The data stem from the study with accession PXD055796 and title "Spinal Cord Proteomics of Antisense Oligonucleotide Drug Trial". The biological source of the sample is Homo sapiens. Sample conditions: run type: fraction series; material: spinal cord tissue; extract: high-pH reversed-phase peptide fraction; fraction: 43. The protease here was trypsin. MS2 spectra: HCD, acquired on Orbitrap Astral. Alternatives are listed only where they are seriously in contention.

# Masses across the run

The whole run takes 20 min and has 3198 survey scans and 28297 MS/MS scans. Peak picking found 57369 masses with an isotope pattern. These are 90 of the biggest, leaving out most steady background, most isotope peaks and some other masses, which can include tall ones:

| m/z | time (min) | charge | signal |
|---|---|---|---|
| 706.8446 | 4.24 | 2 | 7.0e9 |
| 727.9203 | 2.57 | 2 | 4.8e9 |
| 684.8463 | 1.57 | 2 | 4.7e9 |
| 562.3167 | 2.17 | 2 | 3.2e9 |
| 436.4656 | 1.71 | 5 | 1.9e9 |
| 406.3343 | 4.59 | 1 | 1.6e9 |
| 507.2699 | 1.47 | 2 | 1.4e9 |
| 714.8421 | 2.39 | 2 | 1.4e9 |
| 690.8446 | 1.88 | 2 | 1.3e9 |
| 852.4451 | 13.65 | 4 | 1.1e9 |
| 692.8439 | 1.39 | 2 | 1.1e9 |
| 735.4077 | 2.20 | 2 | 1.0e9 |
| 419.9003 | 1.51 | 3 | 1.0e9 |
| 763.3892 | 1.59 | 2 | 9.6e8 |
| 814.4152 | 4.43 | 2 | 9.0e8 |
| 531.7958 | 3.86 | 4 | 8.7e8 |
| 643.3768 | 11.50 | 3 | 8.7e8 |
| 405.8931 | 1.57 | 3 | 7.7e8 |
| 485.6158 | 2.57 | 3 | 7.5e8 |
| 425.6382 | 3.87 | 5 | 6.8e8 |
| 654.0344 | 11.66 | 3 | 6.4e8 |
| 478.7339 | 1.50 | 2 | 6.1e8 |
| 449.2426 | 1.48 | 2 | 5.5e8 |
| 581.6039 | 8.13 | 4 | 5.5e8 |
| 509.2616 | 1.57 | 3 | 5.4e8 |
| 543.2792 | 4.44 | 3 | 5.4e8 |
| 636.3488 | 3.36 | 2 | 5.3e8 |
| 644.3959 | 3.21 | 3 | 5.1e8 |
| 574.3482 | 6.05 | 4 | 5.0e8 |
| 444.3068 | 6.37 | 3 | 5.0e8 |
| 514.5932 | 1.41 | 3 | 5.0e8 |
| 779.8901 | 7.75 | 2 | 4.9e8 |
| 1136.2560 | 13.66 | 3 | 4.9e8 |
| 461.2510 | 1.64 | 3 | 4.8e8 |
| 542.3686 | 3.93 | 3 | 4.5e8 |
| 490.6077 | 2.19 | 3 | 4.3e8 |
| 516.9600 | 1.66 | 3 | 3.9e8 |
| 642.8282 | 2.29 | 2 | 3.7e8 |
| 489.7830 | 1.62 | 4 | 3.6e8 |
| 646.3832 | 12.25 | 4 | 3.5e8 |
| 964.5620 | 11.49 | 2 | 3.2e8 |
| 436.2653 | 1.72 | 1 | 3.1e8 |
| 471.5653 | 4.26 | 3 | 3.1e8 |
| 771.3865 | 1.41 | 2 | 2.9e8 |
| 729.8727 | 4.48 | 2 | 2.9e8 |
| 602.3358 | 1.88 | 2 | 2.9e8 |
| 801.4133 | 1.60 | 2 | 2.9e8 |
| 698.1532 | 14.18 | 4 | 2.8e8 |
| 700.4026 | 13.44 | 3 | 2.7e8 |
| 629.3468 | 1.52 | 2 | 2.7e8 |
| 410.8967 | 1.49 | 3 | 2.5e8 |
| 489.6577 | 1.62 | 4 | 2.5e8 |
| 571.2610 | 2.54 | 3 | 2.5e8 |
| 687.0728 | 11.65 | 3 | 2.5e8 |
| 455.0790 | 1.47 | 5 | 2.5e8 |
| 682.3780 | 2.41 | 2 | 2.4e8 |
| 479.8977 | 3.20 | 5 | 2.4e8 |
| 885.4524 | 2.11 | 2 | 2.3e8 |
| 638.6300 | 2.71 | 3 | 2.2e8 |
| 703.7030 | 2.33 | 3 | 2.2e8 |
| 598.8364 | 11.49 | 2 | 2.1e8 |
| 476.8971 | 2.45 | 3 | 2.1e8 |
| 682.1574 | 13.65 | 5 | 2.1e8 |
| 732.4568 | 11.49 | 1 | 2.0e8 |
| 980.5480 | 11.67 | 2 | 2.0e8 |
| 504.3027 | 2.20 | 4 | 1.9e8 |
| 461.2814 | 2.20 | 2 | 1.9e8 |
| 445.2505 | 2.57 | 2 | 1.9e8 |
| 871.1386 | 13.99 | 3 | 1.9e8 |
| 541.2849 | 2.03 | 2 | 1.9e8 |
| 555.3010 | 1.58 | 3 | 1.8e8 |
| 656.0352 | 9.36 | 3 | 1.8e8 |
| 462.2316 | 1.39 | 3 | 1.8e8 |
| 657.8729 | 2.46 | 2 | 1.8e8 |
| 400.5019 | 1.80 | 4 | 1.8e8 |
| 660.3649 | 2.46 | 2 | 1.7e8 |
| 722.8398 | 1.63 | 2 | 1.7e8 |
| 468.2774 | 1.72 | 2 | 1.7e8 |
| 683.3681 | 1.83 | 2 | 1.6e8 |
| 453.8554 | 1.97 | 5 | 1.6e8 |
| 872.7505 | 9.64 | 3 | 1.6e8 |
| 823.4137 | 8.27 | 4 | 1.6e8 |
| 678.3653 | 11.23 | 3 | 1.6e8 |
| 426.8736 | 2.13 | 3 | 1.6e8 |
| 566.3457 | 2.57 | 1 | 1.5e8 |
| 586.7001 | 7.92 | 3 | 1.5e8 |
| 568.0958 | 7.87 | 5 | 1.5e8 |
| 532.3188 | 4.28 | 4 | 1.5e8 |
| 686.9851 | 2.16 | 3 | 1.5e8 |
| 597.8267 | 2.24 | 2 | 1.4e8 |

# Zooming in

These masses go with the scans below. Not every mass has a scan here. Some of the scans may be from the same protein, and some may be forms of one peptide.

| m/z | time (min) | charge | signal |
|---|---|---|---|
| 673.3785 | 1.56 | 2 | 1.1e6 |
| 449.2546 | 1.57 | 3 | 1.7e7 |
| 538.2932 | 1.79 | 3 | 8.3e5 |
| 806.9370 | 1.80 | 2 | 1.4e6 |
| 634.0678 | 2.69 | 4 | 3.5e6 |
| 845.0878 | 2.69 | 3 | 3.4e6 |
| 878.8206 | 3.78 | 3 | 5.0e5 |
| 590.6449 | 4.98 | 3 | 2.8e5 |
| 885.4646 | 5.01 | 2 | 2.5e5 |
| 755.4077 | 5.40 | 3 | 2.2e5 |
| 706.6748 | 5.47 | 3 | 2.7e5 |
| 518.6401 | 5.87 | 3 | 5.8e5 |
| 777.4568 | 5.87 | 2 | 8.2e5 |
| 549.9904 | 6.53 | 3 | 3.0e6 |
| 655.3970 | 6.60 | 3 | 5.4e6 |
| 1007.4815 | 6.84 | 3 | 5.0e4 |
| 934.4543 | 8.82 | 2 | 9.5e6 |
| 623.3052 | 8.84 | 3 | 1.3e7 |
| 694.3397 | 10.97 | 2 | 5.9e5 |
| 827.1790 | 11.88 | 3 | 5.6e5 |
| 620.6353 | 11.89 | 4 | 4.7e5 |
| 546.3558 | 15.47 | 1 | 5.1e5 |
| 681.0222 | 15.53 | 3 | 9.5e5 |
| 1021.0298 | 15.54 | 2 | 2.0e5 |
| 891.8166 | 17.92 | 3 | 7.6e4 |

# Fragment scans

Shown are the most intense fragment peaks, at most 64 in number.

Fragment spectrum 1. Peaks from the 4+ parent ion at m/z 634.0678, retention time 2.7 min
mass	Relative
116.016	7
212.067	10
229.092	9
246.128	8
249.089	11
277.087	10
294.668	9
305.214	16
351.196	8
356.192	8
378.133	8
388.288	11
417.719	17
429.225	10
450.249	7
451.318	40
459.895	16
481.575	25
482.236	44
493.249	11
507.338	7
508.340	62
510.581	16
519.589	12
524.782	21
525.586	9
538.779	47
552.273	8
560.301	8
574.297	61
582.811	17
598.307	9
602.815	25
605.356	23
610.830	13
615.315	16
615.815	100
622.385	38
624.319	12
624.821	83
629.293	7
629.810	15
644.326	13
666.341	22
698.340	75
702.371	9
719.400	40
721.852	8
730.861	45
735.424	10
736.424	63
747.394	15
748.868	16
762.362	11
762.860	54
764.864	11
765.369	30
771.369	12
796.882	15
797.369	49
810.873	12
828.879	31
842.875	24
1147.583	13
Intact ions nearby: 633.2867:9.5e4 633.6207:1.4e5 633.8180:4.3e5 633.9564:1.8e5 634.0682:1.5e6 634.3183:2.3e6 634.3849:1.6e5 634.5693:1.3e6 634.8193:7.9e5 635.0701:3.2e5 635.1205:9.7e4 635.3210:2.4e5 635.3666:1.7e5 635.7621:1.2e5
Top candidate: [TMTpro]-EREDEIATM[Oxidation]EC[Carbamidomethyl]INNGK[TMTpro], 98%
Protein: 4-trimethylaminobutyraldehyde dehydrogenase (ALDH9A1, P49189)
Peak labels: 615.82 = b8-H2O++ | 624.82 = b8++ | 698.34 = b9++ | 736.42 = y4 | 508.34 = y2 | 574.30 = b7++ | 762.86 = b10++ | 538.78 = b6++ | 482.24 = b5++ | 719.40 = b3 | 451.32 = y1 | 622.39 = y3 | 842.88 = b11++ | 605.36 = y3-NH3 | 417.72 = b4++ | 305.21 = intact tag | 629.81 = parent-NH3++++ | 1147.58 = b7 | 249.09 = int(TM[Oxidation]) | 277.09 = int(M[Oxidation]E) | 702.37 = b3-NH3 | 229.09 = int(NN) | 351.20 = b3-H2O++ | 378.13 = int(TM[Oxidation]E)

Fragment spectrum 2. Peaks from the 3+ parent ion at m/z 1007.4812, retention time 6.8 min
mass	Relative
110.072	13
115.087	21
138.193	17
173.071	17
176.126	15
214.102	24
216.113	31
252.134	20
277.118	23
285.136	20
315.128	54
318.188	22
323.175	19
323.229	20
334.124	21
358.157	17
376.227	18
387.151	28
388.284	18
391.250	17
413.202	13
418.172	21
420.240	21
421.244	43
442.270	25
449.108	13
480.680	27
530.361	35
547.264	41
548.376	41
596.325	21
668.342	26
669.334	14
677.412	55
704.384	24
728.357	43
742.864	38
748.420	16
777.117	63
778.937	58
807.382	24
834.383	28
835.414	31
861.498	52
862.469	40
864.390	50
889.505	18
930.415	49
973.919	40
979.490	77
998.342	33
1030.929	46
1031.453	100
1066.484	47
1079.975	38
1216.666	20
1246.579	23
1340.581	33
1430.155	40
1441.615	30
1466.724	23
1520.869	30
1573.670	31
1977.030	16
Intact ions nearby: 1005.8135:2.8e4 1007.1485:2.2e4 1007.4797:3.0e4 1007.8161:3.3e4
Top candidate: [TMTpro]-DSAQRDDMIFEDC[Carbamidomethyl]GDVPSEPK[TMTpro] as its M+1 isotope, 75%; or other, 25%
Protein: Sodium/potassium-transporting ATPase subunit beta-1 (ATP1B1, P05026), if the peptide is right
Peak labels: 677.41 = y3 | 861.50 = y5 | 864.39 = b12++ | 548.38 = y2 | 862.47 = b5 | 1079.98 = b16++ | 530.36 = y2-H2O | 420.24 = b1

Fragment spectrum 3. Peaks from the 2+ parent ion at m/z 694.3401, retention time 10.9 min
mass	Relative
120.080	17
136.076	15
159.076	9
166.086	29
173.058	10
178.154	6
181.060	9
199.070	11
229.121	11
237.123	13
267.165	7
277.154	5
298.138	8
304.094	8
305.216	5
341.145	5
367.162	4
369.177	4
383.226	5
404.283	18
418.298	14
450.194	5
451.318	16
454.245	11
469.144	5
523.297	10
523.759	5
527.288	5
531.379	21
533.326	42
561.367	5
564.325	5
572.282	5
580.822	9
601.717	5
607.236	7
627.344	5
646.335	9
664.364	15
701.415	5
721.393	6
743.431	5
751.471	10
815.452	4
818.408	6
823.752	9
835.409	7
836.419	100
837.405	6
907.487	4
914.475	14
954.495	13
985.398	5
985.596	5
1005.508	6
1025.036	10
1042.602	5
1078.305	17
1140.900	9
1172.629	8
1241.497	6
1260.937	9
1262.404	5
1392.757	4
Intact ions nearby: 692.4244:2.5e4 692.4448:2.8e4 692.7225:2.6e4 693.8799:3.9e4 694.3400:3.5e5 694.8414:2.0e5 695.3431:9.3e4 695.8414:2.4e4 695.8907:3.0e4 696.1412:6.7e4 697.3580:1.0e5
Top candidate: [TMTpro]-VEMGDVESAF, 99%
Protein: 4-trimethylaminobutyraldehyde dehydrogenase (ALDH9A1, P49189)
Peak labels: 836.42 = b5 | 533.33 = b2 | 166.09 = y1 | 404.28 = b1 | 120.08 = immonium F | 664.36 = b3 | 237.12 = y2 | 304.09 = int(MGD) | 818.41 = b5-H2O | 721.39 = b4 | 305.22 = intact tag

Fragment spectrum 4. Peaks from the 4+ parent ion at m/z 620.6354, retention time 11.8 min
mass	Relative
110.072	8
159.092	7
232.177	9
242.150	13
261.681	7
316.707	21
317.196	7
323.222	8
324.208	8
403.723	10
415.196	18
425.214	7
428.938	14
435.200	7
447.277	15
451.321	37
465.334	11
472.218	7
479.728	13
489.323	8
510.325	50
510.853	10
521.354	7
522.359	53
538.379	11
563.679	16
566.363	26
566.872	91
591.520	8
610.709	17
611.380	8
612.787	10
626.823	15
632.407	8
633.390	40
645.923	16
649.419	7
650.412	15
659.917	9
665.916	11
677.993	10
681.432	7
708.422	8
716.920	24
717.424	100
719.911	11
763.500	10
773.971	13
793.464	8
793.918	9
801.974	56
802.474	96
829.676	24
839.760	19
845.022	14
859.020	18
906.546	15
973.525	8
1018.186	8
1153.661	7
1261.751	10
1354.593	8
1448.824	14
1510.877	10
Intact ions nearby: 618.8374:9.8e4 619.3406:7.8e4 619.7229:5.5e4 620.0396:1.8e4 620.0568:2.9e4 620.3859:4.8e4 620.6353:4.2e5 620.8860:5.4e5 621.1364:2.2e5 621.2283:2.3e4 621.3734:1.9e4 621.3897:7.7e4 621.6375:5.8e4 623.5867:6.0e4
Top candidate: [TMTpro]-K[TMTpro]NPALWDLGIIQAK[TMTpro], 99%
Protein: Kinesin-like protein KIF13B (KIF13B, Q9NQT8)
Peak labels: 717.42 = b7++ | 802.47 = b9++ | 566.87 = b5++ | 522.36 = y2 | 510.33 = b4++ | 633.39 = y3-NH3 | 451.32 = y1 | 415.20 = int(LWD) | 859.02 = b10++ | 650.41 = y3 | 906.55 = b11-H2O++ | 773.97 = b8++ | 242.15 = int(IQ) | 763.50 = y4 | 659.92 = b6++ | 793.46 = b9-H2O++ | 632.41 = y3-H2O | 708.42 = b7-H2O++ | 261.68 = y2++ | 159.09 = immonium W | 472.22 = int(WDLG) | 317.20 = y3-NH3++

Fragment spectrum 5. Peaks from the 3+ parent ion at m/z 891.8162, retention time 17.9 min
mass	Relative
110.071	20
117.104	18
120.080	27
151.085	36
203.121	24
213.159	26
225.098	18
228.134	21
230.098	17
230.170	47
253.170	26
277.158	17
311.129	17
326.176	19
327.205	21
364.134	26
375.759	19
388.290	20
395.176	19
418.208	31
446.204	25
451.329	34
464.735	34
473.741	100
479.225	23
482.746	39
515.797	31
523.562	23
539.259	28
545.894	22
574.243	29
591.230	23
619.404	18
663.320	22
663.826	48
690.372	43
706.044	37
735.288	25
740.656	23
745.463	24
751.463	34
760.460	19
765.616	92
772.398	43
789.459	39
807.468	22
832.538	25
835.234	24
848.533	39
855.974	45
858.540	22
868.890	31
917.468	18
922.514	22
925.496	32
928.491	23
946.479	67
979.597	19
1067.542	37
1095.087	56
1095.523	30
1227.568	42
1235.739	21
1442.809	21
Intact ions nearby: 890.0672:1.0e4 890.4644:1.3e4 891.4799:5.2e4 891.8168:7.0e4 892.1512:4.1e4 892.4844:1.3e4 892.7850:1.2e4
Top candidate: [TMTpro]-DLDSQTMMVLVNYIFFK[TMTpro] as its M+1 isotope, 30%; or other, 70%
Protein: Alpha-1-antichymotrypsin (SERPINA3, P01011), if the peptide is right
Peak labels: 946.48 = b6-H2O | 789.46 = y10++ | 1067.54 = a7 | 451.33 = y1 | 1095.52 = b7 | 120.08 = immonium F | 745.46 = y3 | 858.54 = y4

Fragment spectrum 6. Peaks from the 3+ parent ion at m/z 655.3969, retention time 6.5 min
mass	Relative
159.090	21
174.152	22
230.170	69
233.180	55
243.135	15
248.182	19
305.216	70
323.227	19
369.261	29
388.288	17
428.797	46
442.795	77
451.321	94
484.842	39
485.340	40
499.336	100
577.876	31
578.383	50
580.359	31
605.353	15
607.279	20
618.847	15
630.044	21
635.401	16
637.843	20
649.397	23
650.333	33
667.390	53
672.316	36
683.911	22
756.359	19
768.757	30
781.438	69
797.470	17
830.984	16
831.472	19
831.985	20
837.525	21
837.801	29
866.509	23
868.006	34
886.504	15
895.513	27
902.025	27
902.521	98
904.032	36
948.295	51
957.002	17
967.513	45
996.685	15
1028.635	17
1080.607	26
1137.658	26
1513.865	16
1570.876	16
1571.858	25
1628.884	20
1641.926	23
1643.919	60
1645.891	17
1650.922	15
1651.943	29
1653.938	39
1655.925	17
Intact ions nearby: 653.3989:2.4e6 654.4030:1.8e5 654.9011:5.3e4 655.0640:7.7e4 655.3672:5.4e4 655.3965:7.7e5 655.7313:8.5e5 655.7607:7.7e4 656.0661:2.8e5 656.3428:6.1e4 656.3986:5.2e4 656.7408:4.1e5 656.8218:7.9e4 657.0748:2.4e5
Top candidate: [TMTpro]-K[TMTpro]FIWNSEK[TMTpro], 99%
Protein: Sodium/potassium-transporting ATPase subunit beta-1 (ATP1B1, P05026)
Peak labels: 499.34 = b3++ | 451.32 = y1 | 442.80 = b2++ | 305.22 = intact tag | 781.44 = y4 | 667.39 = y3 | 967.51 = y5 | 580.36 = y2 | 369.26 = b1++ | 1080.61 = y6 | 649.40 = b5++ | 683.91 = b6-H2O++ | 159.09 = immonium W | 1513.87 = b7

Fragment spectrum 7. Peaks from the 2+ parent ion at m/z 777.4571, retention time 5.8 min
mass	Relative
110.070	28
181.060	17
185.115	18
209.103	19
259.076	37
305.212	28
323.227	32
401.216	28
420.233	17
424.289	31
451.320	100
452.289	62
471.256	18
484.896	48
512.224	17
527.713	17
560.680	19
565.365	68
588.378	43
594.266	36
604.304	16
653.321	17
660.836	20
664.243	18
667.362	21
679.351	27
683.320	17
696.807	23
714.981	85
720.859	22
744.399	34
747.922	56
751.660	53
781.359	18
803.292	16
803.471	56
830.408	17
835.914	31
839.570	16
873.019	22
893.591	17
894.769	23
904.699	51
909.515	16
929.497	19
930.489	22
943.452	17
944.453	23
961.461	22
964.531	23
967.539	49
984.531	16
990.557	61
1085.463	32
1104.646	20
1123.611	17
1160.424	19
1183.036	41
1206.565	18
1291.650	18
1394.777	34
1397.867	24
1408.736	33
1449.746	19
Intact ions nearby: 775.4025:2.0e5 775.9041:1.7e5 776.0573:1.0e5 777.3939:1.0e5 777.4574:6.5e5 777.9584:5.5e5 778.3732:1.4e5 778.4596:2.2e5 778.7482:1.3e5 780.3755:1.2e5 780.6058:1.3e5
Top candidate: [TMTpro]-FIWTNHK[TMTpro], 95%
Protein: NADH dehydrogenase [ubiquinone] 1 alpha subcomplex subunit 12 (NDUFA12, Q9UI09)
Peak labels: 451.32 = y1 | 565.37 = b2 | 452.29 = b1 | 803.47 = y4 | 588.38 = y2 | 424.29 = a1 | 110.07 = immonium H | 401.22 = int(IWT) | 305.21 = intact tag

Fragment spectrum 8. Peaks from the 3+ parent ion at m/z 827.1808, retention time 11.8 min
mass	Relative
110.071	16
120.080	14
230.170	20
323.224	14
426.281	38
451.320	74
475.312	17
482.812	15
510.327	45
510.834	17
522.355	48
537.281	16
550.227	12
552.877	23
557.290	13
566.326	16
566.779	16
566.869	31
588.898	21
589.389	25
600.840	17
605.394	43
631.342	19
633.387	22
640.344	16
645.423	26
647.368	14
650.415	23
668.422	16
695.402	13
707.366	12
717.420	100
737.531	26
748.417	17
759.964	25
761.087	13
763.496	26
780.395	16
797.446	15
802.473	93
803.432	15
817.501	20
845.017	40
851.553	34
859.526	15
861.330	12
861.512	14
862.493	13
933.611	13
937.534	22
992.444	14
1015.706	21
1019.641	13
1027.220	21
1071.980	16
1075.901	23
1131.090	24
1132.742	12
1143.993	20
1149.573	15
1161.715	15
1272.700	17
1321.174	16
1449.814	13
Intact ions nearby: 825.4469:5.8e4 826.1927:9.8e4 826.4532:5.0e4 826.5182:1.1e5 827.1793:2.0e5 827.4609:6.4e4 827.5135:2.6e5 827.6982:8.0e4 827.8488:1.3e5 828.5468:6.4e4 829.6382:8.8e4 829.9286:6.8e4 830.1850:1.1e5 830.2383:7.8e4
The same neutral mass as scan 4, at another charge and at about the same time. Recurring here: that scan's b4++, b5++, b7++, b9++, y1, y2, y3 and y4.
Top candidate: [TMTpro]-K[TMTpro]NPALWDLGIIQAK[TMTpro], 99%
Protein: Kinesin-like protein KIF13B (KIF13B, Q9NQT8)
Peak labels: 717.42 = b7++ | 802.47 = b9++ | 451.32 = y1 | 522.36 = y2 | 510.33 = b4++ | 426.28 = b2++ | 851.55 = b2 | 566.87 = b5++ | 763.50 = y4 | 650.42 = y3 | 633.39 = y3-NH3 | 1161.72 = y8 | 933.61 = y6 | 1019.64 = b4 | 1132.74 = b5

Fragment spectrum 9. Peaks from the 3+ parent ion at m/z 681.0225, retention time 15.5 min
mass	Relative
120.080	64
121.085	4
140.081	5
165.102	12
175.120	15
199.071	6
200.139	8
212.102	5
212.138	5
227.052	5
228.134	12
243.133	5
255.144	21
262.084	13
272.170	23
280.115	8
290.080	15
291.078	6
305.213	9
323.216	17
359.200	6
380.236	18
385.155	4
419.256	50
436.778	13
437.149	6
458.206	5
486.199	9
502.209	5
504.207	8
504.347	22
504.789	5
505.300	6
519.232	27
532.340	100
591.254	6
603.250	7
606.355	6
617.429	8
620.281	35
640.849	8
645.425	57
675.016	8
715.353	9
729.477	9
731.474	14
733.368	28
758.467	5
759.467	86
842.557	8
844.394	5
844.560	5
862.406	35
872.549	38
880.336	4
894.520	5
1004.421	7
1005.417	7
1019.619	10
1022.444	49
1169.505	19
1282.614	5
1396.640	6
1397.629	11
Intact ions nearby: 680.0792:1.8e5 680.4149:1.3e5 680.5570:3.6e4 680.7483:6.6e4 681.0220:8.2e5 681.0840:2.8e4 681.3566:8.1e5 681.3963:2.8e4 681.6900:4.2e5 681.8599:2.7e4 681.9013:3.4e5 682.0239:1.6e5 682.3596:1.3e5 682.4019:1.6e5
Top candidate: [TMTpro]-NLLNLFC[Carbamidomethyl]ELTC[Carbamidomethyl]SPR, 99%
Protein: NPC intracellular cholesterol transporter 1 (NPC1, O15118)
Peak labels: 532.34 = b2 | 759.47 = b4 | 120.08 = immonium F | 645.43 = b3 | 419.26 = b1 | 1022.44 = y8 | 872.55 = b5 | 862.41 = y7 | 620.28 = y5 | 733.37 = y6 | 519.23 = y4 | 272.17 = y2 | 504.35 = a2 | 255.14 = y2-NH3 | 1169.51 = y9 | 175.12 = y1 | 290.08 = int(C[Carbamidomethyl]E) | 731.47 = a4 | 262.08 = int(TC[Carbamidomethyl]) | 228.13 = int(LN) | 1019.62 = b6 | 305.21 = intact tag | 715.35 = y6-H2O | 675.02 = parent-H2O+++ | 617.43 = a3 | 200.14 = int(LN-CO) | 504.21 = int(C[Carbamidomethyl]ELT) | 1005.42 = y8-NH3 | 603.25 = y5-NH3 | 1004.42 = y8-H2O | 359.20 = y3 | 1396.64 = y11 | 437.15 = int(FC[Carbamidomethyl]E) | 844.56 = a5 | 243.13 = int(EL) | 502.21 = y4-NH3 | 844.39 = y7-H2O | 121.09 = immonium F M+1

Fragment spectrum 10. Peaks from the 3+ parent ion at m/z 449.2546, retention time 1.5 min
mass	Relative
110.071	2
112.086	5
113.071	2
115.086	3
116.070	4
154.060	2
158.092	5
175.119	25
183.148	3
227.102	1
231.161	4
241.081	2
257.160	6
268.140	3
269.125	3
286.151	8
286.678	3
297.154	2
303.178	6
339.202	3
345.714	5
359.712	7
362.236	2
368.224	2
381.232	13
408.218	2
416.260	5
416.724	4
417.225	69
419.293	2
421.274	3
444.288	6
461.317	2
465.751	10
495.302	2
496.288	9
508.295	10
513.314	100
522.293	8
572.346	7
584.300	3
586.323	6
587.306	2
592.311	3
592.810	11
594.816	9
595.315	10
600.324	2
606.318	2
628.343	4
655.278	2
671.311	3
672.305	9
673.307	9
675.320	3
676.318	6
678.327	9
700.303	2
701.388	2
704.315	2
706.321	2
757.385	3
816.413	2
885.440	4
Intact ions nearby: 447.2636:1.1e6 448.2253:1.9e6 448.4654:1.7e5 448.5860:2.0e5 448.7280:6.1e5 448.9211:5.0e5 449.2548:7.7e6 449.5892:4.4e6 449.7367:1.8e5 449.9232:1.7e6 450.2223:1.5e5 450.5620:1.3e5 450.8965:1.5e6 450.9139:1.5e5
Top candidate: [TMTpro]-RQEDPLQR, 99%
Protein: SRC kinase signaling inhibitor 1 (SRCIN1, Q9C0H9)
Peak labels: 513.31 = y4 | 417.23 = b4++ | 175.12 = y1 | 465.75 = b5++ | 496.29 = y4-NH3 | 286.15 = y2-NH3 | 522.29 = b6++ | 572.35 = b2-NH3 | 359.71 = b3++ | 586.32 = b7++ | 257.16 = y4++ | 303.18 = y2 | 112.09 = immonium R-NH3 | 158.09 = y1-NH3 | 416.26 = y3 | 231.16 = b1++ | 885.44 = y7 | 628.34 = y5 | 757.39 = y6 | 286.68 = b2-NH3++ | 339.20 = int(PLQ) | 816.41 = b4-NH3 | 495.30 = y4-H2O | 701.39 = b3-NH3 | 461.32 = b1 | 408.22 = b4-H2O++

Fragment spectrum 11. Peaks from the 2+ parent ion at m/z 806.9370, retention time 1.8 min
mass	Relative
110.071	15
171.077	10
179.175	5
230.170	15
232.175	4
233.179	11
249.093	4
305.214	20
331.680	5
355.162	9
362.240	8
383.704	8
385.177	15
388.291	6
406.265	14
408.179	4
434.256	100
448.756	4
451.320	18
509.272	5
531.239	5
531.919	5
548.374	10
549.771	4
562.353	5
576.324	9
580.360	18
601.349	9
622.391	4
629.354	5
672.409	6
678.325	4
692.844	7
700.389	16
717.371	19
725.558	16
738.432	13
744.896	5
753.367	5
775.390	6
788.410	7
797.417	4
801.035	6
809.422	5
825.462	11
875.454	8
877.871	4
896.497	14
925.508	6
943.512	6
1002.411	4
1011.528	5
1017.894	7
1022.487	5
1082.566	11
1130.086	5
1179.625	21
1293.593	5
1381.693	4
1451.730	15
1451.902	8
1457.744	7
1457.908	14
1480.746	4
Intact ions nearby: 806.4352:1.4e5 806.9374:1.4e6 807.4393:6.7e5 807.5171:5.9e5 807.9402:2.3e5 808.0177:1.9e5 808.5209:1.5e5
Top candidate: [TMTpro]-EPADASGTEK[TMTpro], 99%
Protein: 4-trimethylaminobutyraldehyde dehydrogenase (ALDH9A1, P49189)
Peak labels: 434.26 = b1 | 1179.63 = y9 | 305.21 = intact tag | 717.37 = b4 | 451.32 = y1 | 580.36 = y2 | 406.27 = a1 | 896.50 = y6 | 738.43 = y4 | 825.46 = y5 | 1082.57 = y8 | 355.16 = int(PADA) | 875.45 = b6 | 788.41 = b5 | 1011.53 = y7 | 562.35 = y2-H2O | 448.76 = y6++

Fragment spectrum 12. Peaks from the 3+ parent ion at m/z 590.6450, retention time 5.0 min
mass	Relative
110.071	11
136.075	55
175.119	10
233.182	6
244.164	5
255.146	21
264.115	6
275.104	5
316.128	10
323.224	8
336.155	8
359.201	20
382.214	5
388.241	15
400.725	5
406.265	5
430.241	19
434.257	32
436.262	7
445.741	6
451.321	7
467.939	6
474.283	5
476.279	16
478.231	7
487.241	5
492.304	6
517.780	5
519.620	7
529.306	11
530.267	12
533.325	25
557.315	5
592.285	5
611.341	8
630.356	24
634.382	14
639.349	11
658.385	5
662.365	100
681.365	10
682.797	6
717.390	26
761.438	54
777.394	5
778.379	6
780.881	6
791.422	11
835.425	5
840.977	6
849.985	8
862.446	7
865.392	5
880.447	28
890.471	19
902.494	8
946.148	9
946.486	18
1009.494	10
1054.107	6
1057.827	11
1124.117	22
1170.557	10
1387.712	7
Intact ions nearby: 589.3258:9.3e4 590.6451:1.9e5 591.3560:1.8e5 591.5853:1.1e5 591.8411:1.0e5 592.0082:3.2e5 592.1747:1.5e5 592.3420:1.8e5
Top candidate: [TMTpro]-EVEVEYSTVASPR, 99%
Protein: CMRF35-like molecule 8 (CD300A, Q9UGN4)
Peak labels: 662.37 = b3 | 136.08 = immonium Y | 761.44 = b4 | 434.26 = b1 | 880.45 = y8 | 717.39 = y7 | 533.33 = b2 | 630.36 = y6 | 255.15 = y2-NH3 | 359.20 = y3 | 430.24 = y4 | 890.47 = b5 | 634.38 = a3 | 529.31 = y5 | 1009.49 = y9 | 175.12 = y1 | 862.45 = y8-H2O | 406.27 = a1

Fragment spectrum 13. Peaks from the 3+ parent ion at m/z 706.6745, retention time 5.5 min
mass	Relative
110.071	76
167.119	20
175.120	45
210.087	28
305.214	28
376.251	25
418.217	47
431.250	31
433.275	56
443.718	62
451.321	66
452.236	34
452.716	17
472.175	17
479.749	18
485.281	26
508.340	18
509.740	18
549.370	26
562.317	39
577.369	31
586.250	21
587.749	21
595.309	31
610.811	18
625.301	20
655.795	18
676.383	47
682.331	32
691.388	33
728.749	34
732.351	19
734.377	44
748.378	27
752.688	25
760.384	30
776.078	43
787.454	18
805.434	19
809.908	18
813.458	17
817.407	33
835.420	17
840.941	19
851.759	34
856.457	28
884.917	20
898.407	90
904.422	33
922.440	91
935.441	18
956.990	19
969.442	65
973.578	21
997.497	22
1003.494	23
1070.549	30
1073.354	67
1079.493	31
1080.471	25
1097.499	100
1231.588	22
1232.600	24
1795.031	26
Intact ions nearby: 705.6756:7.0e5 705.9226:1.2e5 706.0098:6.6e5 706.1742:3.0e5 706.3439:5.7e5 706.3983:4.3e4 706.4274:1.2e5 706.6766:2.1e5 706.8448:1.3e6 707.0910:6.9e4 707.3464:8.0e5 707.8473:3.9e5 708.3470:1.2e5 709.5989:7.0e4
Top candidate: [TMTpro]-GAEDGTSVQASESC[Carbamidomethyl]LFR, 99%
Protein: NPC intracellular cholesterol transporter 1 (NPC1, O15118)
Peak labels: 1097.50 = y9 | 922.44 = b7 | 898.41 = y7 | 969.44 = y8 | 433.28 = b2 | 175.12 = y1 | 734.38 = b5 | 562.32 = b3 | 904.42 = b7-H2O | 817.41 = b6-H2O | 682.33 = y5 | 595.31 = y4 | 1079.49 = y9-H2O | 305.21 = intact tag | 1080.47 = y9-NH3 | 1003.49 = b8-H2O | 835.42 = b6

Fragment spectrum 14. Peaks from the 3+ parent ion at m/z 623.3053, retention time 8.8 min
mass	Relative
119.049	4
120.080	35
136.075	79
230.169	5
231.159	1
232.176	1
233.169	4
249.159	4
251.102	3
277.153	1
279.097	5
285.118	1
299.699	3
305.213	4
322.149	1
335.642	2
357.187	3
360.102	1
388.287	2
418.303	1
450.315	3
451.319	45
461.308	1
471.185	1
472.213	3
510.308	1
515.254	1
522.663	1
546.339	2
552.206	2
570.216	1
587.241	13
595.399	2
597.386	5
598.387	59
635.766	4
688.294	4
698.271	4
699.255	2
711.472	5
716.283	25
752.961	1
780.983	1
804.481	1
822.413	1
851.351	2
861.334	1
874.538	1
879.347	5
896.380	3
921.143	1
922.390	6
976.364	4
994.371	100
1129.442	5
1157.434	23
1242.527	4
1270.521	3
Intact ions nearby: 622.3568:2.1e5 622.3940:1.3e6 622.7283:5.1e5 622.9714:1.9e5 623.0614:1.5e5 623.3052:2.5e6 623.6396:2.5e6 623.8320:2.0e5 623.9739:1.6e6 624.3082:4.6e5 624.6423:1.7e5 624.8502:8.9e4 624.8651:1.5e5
Top candidate: [Acetyl]-GTRDDEYDYLFK[TMTpro], 99%
Protein: Ras-related protein Rab-11B (RAB11B, Q15907) (or a close relative)
Peak labels: 994.37 = b8 | 136.08 = immonium Y | 598.39 = y2 | 451.32 = y1 | 120.08 = immonium F | 716.28 = b6 | 1157.43 = b9 | 587.24 = b5 | 711.47 = y3 | 1129.44 = a9 | 279.10 = int(YD) | 879.35 = b7 | 1242.53 = a10 | 976.36 = b8-H2O | 698.27 = b6-H2O | 305.21 = intact tag | 635.77 = b10++ | 249.16 = int(YL-CO) | 251.10 = int(YD-CO) | 1270.52 = b10 | 299.70 = y2++ | 472.21 = b4 | 357.19 = b3 | 851.35 = a7 | 699.26 = b6-NH3 | 861.33 = b7-H2O | 360.10 = int(DDE) | 570.22 = b5-NH3 | 874.54 = y4 | 285.12 = b5-H2O++ | 277.15 = int(YL)

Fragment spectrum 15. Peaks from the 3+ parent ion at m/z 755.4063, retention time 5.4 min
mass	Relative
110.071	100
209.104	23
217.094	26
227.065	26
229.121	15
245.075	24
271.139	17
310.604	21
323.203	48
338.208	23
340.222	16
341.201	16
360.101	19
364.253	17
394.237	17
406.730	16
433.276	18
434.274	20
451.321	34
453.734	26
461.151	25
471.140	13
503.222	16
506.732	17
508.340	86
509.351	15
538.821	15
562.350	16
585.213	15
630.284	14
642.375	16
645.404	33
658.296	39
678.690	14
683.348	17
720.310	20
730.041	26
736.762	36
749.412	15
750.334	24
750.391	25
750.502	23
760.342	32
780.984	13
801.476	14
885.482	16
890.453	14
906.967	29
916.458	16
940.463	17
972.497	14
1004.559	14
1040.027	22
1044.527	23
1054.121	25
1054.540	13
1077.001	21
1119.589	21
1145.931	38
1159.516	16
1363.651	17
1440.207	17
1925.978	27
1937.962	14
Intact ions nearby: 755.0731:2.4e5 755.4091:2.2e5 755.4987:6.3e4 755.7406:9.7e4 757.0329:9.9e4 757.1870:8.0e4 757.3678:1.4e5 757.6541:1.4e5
Top candidate: [TMTpro]-QLEEVTDEDIAAHGK[TMTpro] as its M+1 isotope, 99%
Protein: Versican core protein (VCAN, P13611)
Peak labels: 110.07 = immonium H | 508.34 = y2 | 323.20 = y3++ | 451.32 = y1 | 645.40 = y3 | 906.97 = b14++ | 461.15 = int(TDED) | 1119.59 = b7 | 433.28 = b1 | 394.24 = y5++ | 1363.65 = b9 | 749.41 = parent-NH3+++ | 1004.56 = b6

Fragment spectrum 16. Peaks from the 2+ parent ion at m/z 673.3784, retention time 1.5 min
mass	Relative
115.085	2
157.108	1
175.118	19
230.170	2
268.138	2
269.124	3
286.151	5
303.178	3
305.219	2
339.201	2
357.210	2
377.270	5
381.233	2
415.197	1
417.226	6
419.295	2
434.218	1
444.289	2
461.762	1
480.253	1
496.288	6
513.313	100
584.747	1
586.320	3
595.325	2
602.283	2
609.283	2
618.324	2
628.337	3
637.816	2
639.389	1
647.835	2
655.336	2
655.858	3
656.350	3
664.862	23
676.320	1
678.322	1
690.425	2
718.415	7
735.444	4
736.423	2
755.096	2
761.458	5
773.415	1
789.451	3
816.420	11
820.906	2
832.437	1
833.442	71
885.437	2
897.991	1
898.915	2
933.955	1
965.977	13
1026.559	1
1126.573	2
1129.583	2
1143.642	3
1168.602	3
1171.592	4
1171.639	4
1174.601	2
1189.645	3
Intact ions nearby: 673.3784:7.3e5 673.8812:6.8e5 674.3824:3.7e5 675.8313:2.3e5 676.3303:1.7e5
Same neutral mass as scan 10, in a different charge state and at about the same time. Shared peaks include scan 10's b4++, b7++, y1, y2, y4, y5 and y7.
Top candidate: [TMTpro]-RQEDPLQR, 95%
Protein: SRC kinase signaling inhibitor 1 (SRCIN1, Q9C0H9)
Peak labels: 513.31 = y4 | 833.44 = b4 | 664.86 = parent-NH3++ | 175.12 = y1 | 816.42 = b4-NH3 | 718.42 = b3 | 417.23 = b4++ | 496.29 = y4-NH3 | 286.15 = y2-NH3 | 1171.64 = b7 | 628.34 = y5 | 1143.64 = a7 | 586.32 = b7++ | 303.18 = y2 | 885.44 = y7 | 690.43 = a3 | 339.20 = int(PLQ) | 157.11 = y1-H2O | 1026.56 = b6-NH3 | 434.22 = y7-H2O++

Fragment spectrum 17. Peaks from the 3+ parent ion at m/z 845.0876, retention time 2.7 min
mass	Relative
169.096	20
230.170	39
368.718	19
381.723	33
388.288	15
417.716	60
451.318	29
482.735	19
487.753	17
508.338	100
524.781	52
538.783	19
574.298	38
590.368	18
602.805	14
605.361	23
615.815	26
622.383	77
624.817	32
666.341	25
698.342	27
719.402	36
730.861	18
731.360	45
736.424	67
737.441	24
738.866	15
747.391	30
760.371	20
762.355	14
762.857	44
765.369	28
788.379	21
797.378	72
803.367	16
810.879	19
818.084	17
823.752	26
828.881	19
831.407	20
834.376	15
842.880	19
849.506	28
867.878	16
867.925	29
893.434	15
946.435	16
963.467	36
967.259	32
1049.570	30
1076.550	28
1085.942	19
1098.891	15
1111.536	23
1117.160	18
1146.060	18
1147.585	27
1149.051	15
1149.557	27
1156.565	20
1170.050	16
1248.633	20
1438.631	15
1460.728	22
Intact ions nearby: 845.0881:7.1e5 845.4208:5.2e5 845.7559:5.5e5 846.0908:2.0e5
Same neutral mass as scan 1, in a different charge state and at about the same time. Shared peaks include that scan's b8++, b9++, b10++, b11++, y1, y2, y3 and y4.
Top candidate: [TMTpro]-EREDEIATM[Oxidation]EC[Carbamidomethyl]INNGK[TMTpro], 99%
Protein: 4-trimethylaminobutyraldehyde dehydrogenase (ALDH9A1, P49189)
Peak labels: 508.34 = y2 | 622.38 = y3 | 736.42 = y4 | 417.72 = b4++ | 762.86 = b10++ | 574.30 = b7++ | 719.40 = b3 | 963.47 = b5 | 624.82 = b8++ | 451.32 = y1 | 1076.55 = b6 | 849.51 = y5 | 698.34 = b9++ | 1147.59 = b7 | 615.82 = b8-H2O++ | 823.75 = parent-CH4SO+++ | 605.36 = y3-NH3 | 1248.63 = b8 | 842.88 = b11++ | 368.72 = y4++ | 538.78 = b6++ | 946.44 = b5-NH3

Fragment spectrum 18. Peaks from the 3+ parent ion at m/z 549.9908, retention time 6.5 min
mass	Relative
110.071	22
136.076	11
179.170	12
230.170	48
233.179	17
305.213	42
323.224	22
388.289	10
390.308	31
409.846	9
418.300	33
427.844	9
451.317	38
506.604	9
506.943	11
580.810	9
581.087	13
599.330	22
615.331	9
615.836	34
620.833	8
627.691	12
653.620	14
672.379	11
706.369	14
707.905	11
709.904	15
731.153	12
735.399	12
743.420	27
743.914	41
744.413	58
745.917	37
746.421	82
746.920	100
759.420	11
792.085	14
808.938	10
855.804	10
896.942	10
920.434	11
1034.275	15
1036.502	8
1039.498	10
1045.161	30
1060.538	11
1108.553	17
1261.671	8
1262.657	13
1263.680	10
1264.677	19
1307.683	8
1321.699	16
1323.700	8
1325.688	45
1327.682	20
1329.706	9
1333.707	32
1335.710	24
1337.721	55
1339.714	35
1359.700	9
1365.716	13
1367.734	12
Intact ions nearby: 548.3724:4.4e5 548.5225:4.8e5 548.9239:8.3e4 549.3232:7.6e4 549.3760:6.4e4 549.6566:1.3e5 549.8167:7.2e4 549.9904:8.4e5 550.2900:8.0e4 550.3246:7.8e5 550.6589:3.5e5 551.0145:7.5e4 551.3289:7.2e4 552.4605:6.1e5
Top candidate: unidentified

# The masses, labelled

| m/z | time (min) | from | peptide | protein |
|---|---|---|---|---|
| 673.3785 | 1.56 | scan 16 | [TMTpro]-RQEDPLQR | SRCIN1 |
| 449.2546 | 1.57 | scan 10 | [TMTpro]-RQEDPLQR | SRCIN1 |
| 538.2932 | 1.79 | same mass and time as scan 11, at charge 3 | [TMTpro]-EPADASGTEK[TMTpro] | ALDH9A1 |
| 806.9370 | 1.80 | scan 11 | [TMTpro]-EPADASGTEK[TMTpro] | ALDH9A1 |
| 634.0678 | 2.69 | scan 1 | [TMTpro]-EREDEIATM[Oxidation]EC[Carbamidomethyl]INNGK[TMTpro] | ALDH9A1 |
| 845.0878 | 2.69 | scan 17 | [TMTpro]-EREDEIATM[Oxidation]EC[Carbamidomethyl]INNGK[TMTpro] | ALDH9A1 |
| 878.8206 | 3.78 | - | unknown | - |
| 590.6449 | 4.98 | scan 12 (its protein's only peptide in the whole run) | [TMTpro]-EVEVEYSTVASPR | CD300A (rests on one peptide) |
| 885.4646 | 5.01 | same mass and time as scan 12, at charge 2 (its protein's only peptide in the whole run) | [TMTpro]-EVEVEYSTVASPR | CD300A (rests on one peptide) |
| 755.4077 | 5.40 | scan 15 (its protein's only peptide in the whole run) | [TMTpro]-QLEEVTDEDIAAHGK[TMTpro] as its M+1 isotope | VCAN (rests on one peptide) |
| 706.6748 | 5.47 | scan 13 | [TMTpro]-GAEDGTSVQASESC[Carbamidomethyl]LFR | NPC1 |
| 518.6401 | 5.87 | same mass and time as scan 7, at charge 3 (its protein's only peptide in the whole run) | [TMTpro]-FIWTNHK[TMTpro] | NDUFA12 (rests on one peptide) |
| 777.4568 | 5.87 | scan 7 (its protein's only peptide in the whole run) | [TMTpro]-FIWTNHK[TMTpro] | NDUFA12 (rests on one peptide) |
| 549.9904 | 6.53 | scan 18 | unknown | - |
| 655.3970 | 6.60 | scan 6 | [TMTpro]-K[TMTpro]FIWNSEK[TMTpro] | ATP1B1 |
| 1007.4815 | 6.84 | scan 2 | [TMTpro]-DSAQRDDMIFEDC[Carbamidomethyl]GDVPSEPK[TMTpro] as its M+1 isotope (uncertain) | ATP1B1, if the peptide is right |
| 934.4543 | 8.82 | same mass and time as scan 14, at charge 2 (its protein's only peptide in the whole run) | [Acetyl]-GTRDDEYDYLFK[TMTpro] | RAB11B (or a close relative) (rests on one peptide) |
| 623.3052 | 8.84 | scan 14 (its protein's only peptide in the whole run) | [Acetyl]-GTRDDEYDYLFK[TMTpro] | RAB11B (or a close relative) (rests on one peptide) |
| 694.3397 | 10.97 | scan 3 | [TMTpro]-VEMGDVESAF | ALDH9A1 |
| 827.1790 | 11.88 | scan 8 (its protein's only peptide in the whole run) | [TMTpro]-K[TMTpro]NPALWDLGIIQAK[TMTpro] | KIF13B (rests on one peptide) |
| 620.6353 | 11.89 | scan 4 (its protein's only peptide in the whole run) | [TMTpro]-K[TMTpro]NPALWDLGIIQAK[TMTpro] | KIF13B (rests on one peptide) |
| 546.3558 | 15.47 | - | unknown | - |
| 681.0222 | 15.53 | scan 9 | [TMTpro]-NLLNLFC[Carbamidomethyl]ELTC[Carbamidomethyl]SPR | NPC1 |
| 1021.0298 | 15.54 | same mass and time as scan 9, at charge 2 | [TMTpro]-NLLNLFC[Carbamidomethyl]ELTC[Carbamidomethyl]SPR | NPC1 |
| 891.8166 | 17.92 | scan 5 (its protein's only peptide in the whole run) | [TMTpro]-DLDSQTMMVLVNYIFFK[TMTpro] as its M+1 isotope (only a guess) | SERPINA3, if the peptide is right (rests on one peptide) |

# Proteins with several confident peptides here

- Scans 1, 3, 11 and 17: 3 peptides of 4-trimethylaminobutyraldehyde dehydrogenase (ALDH9A1, P49189). These scans cover residues 21-30, 86-101 and 485-494 of its 494 residues.
- Scans 9 and 13: 2 peptides of NPC intracellular cholesterol transporter 1 (NPC1, O15118). These scans cover residues 103-116 and 803-819 of its 1278 residues.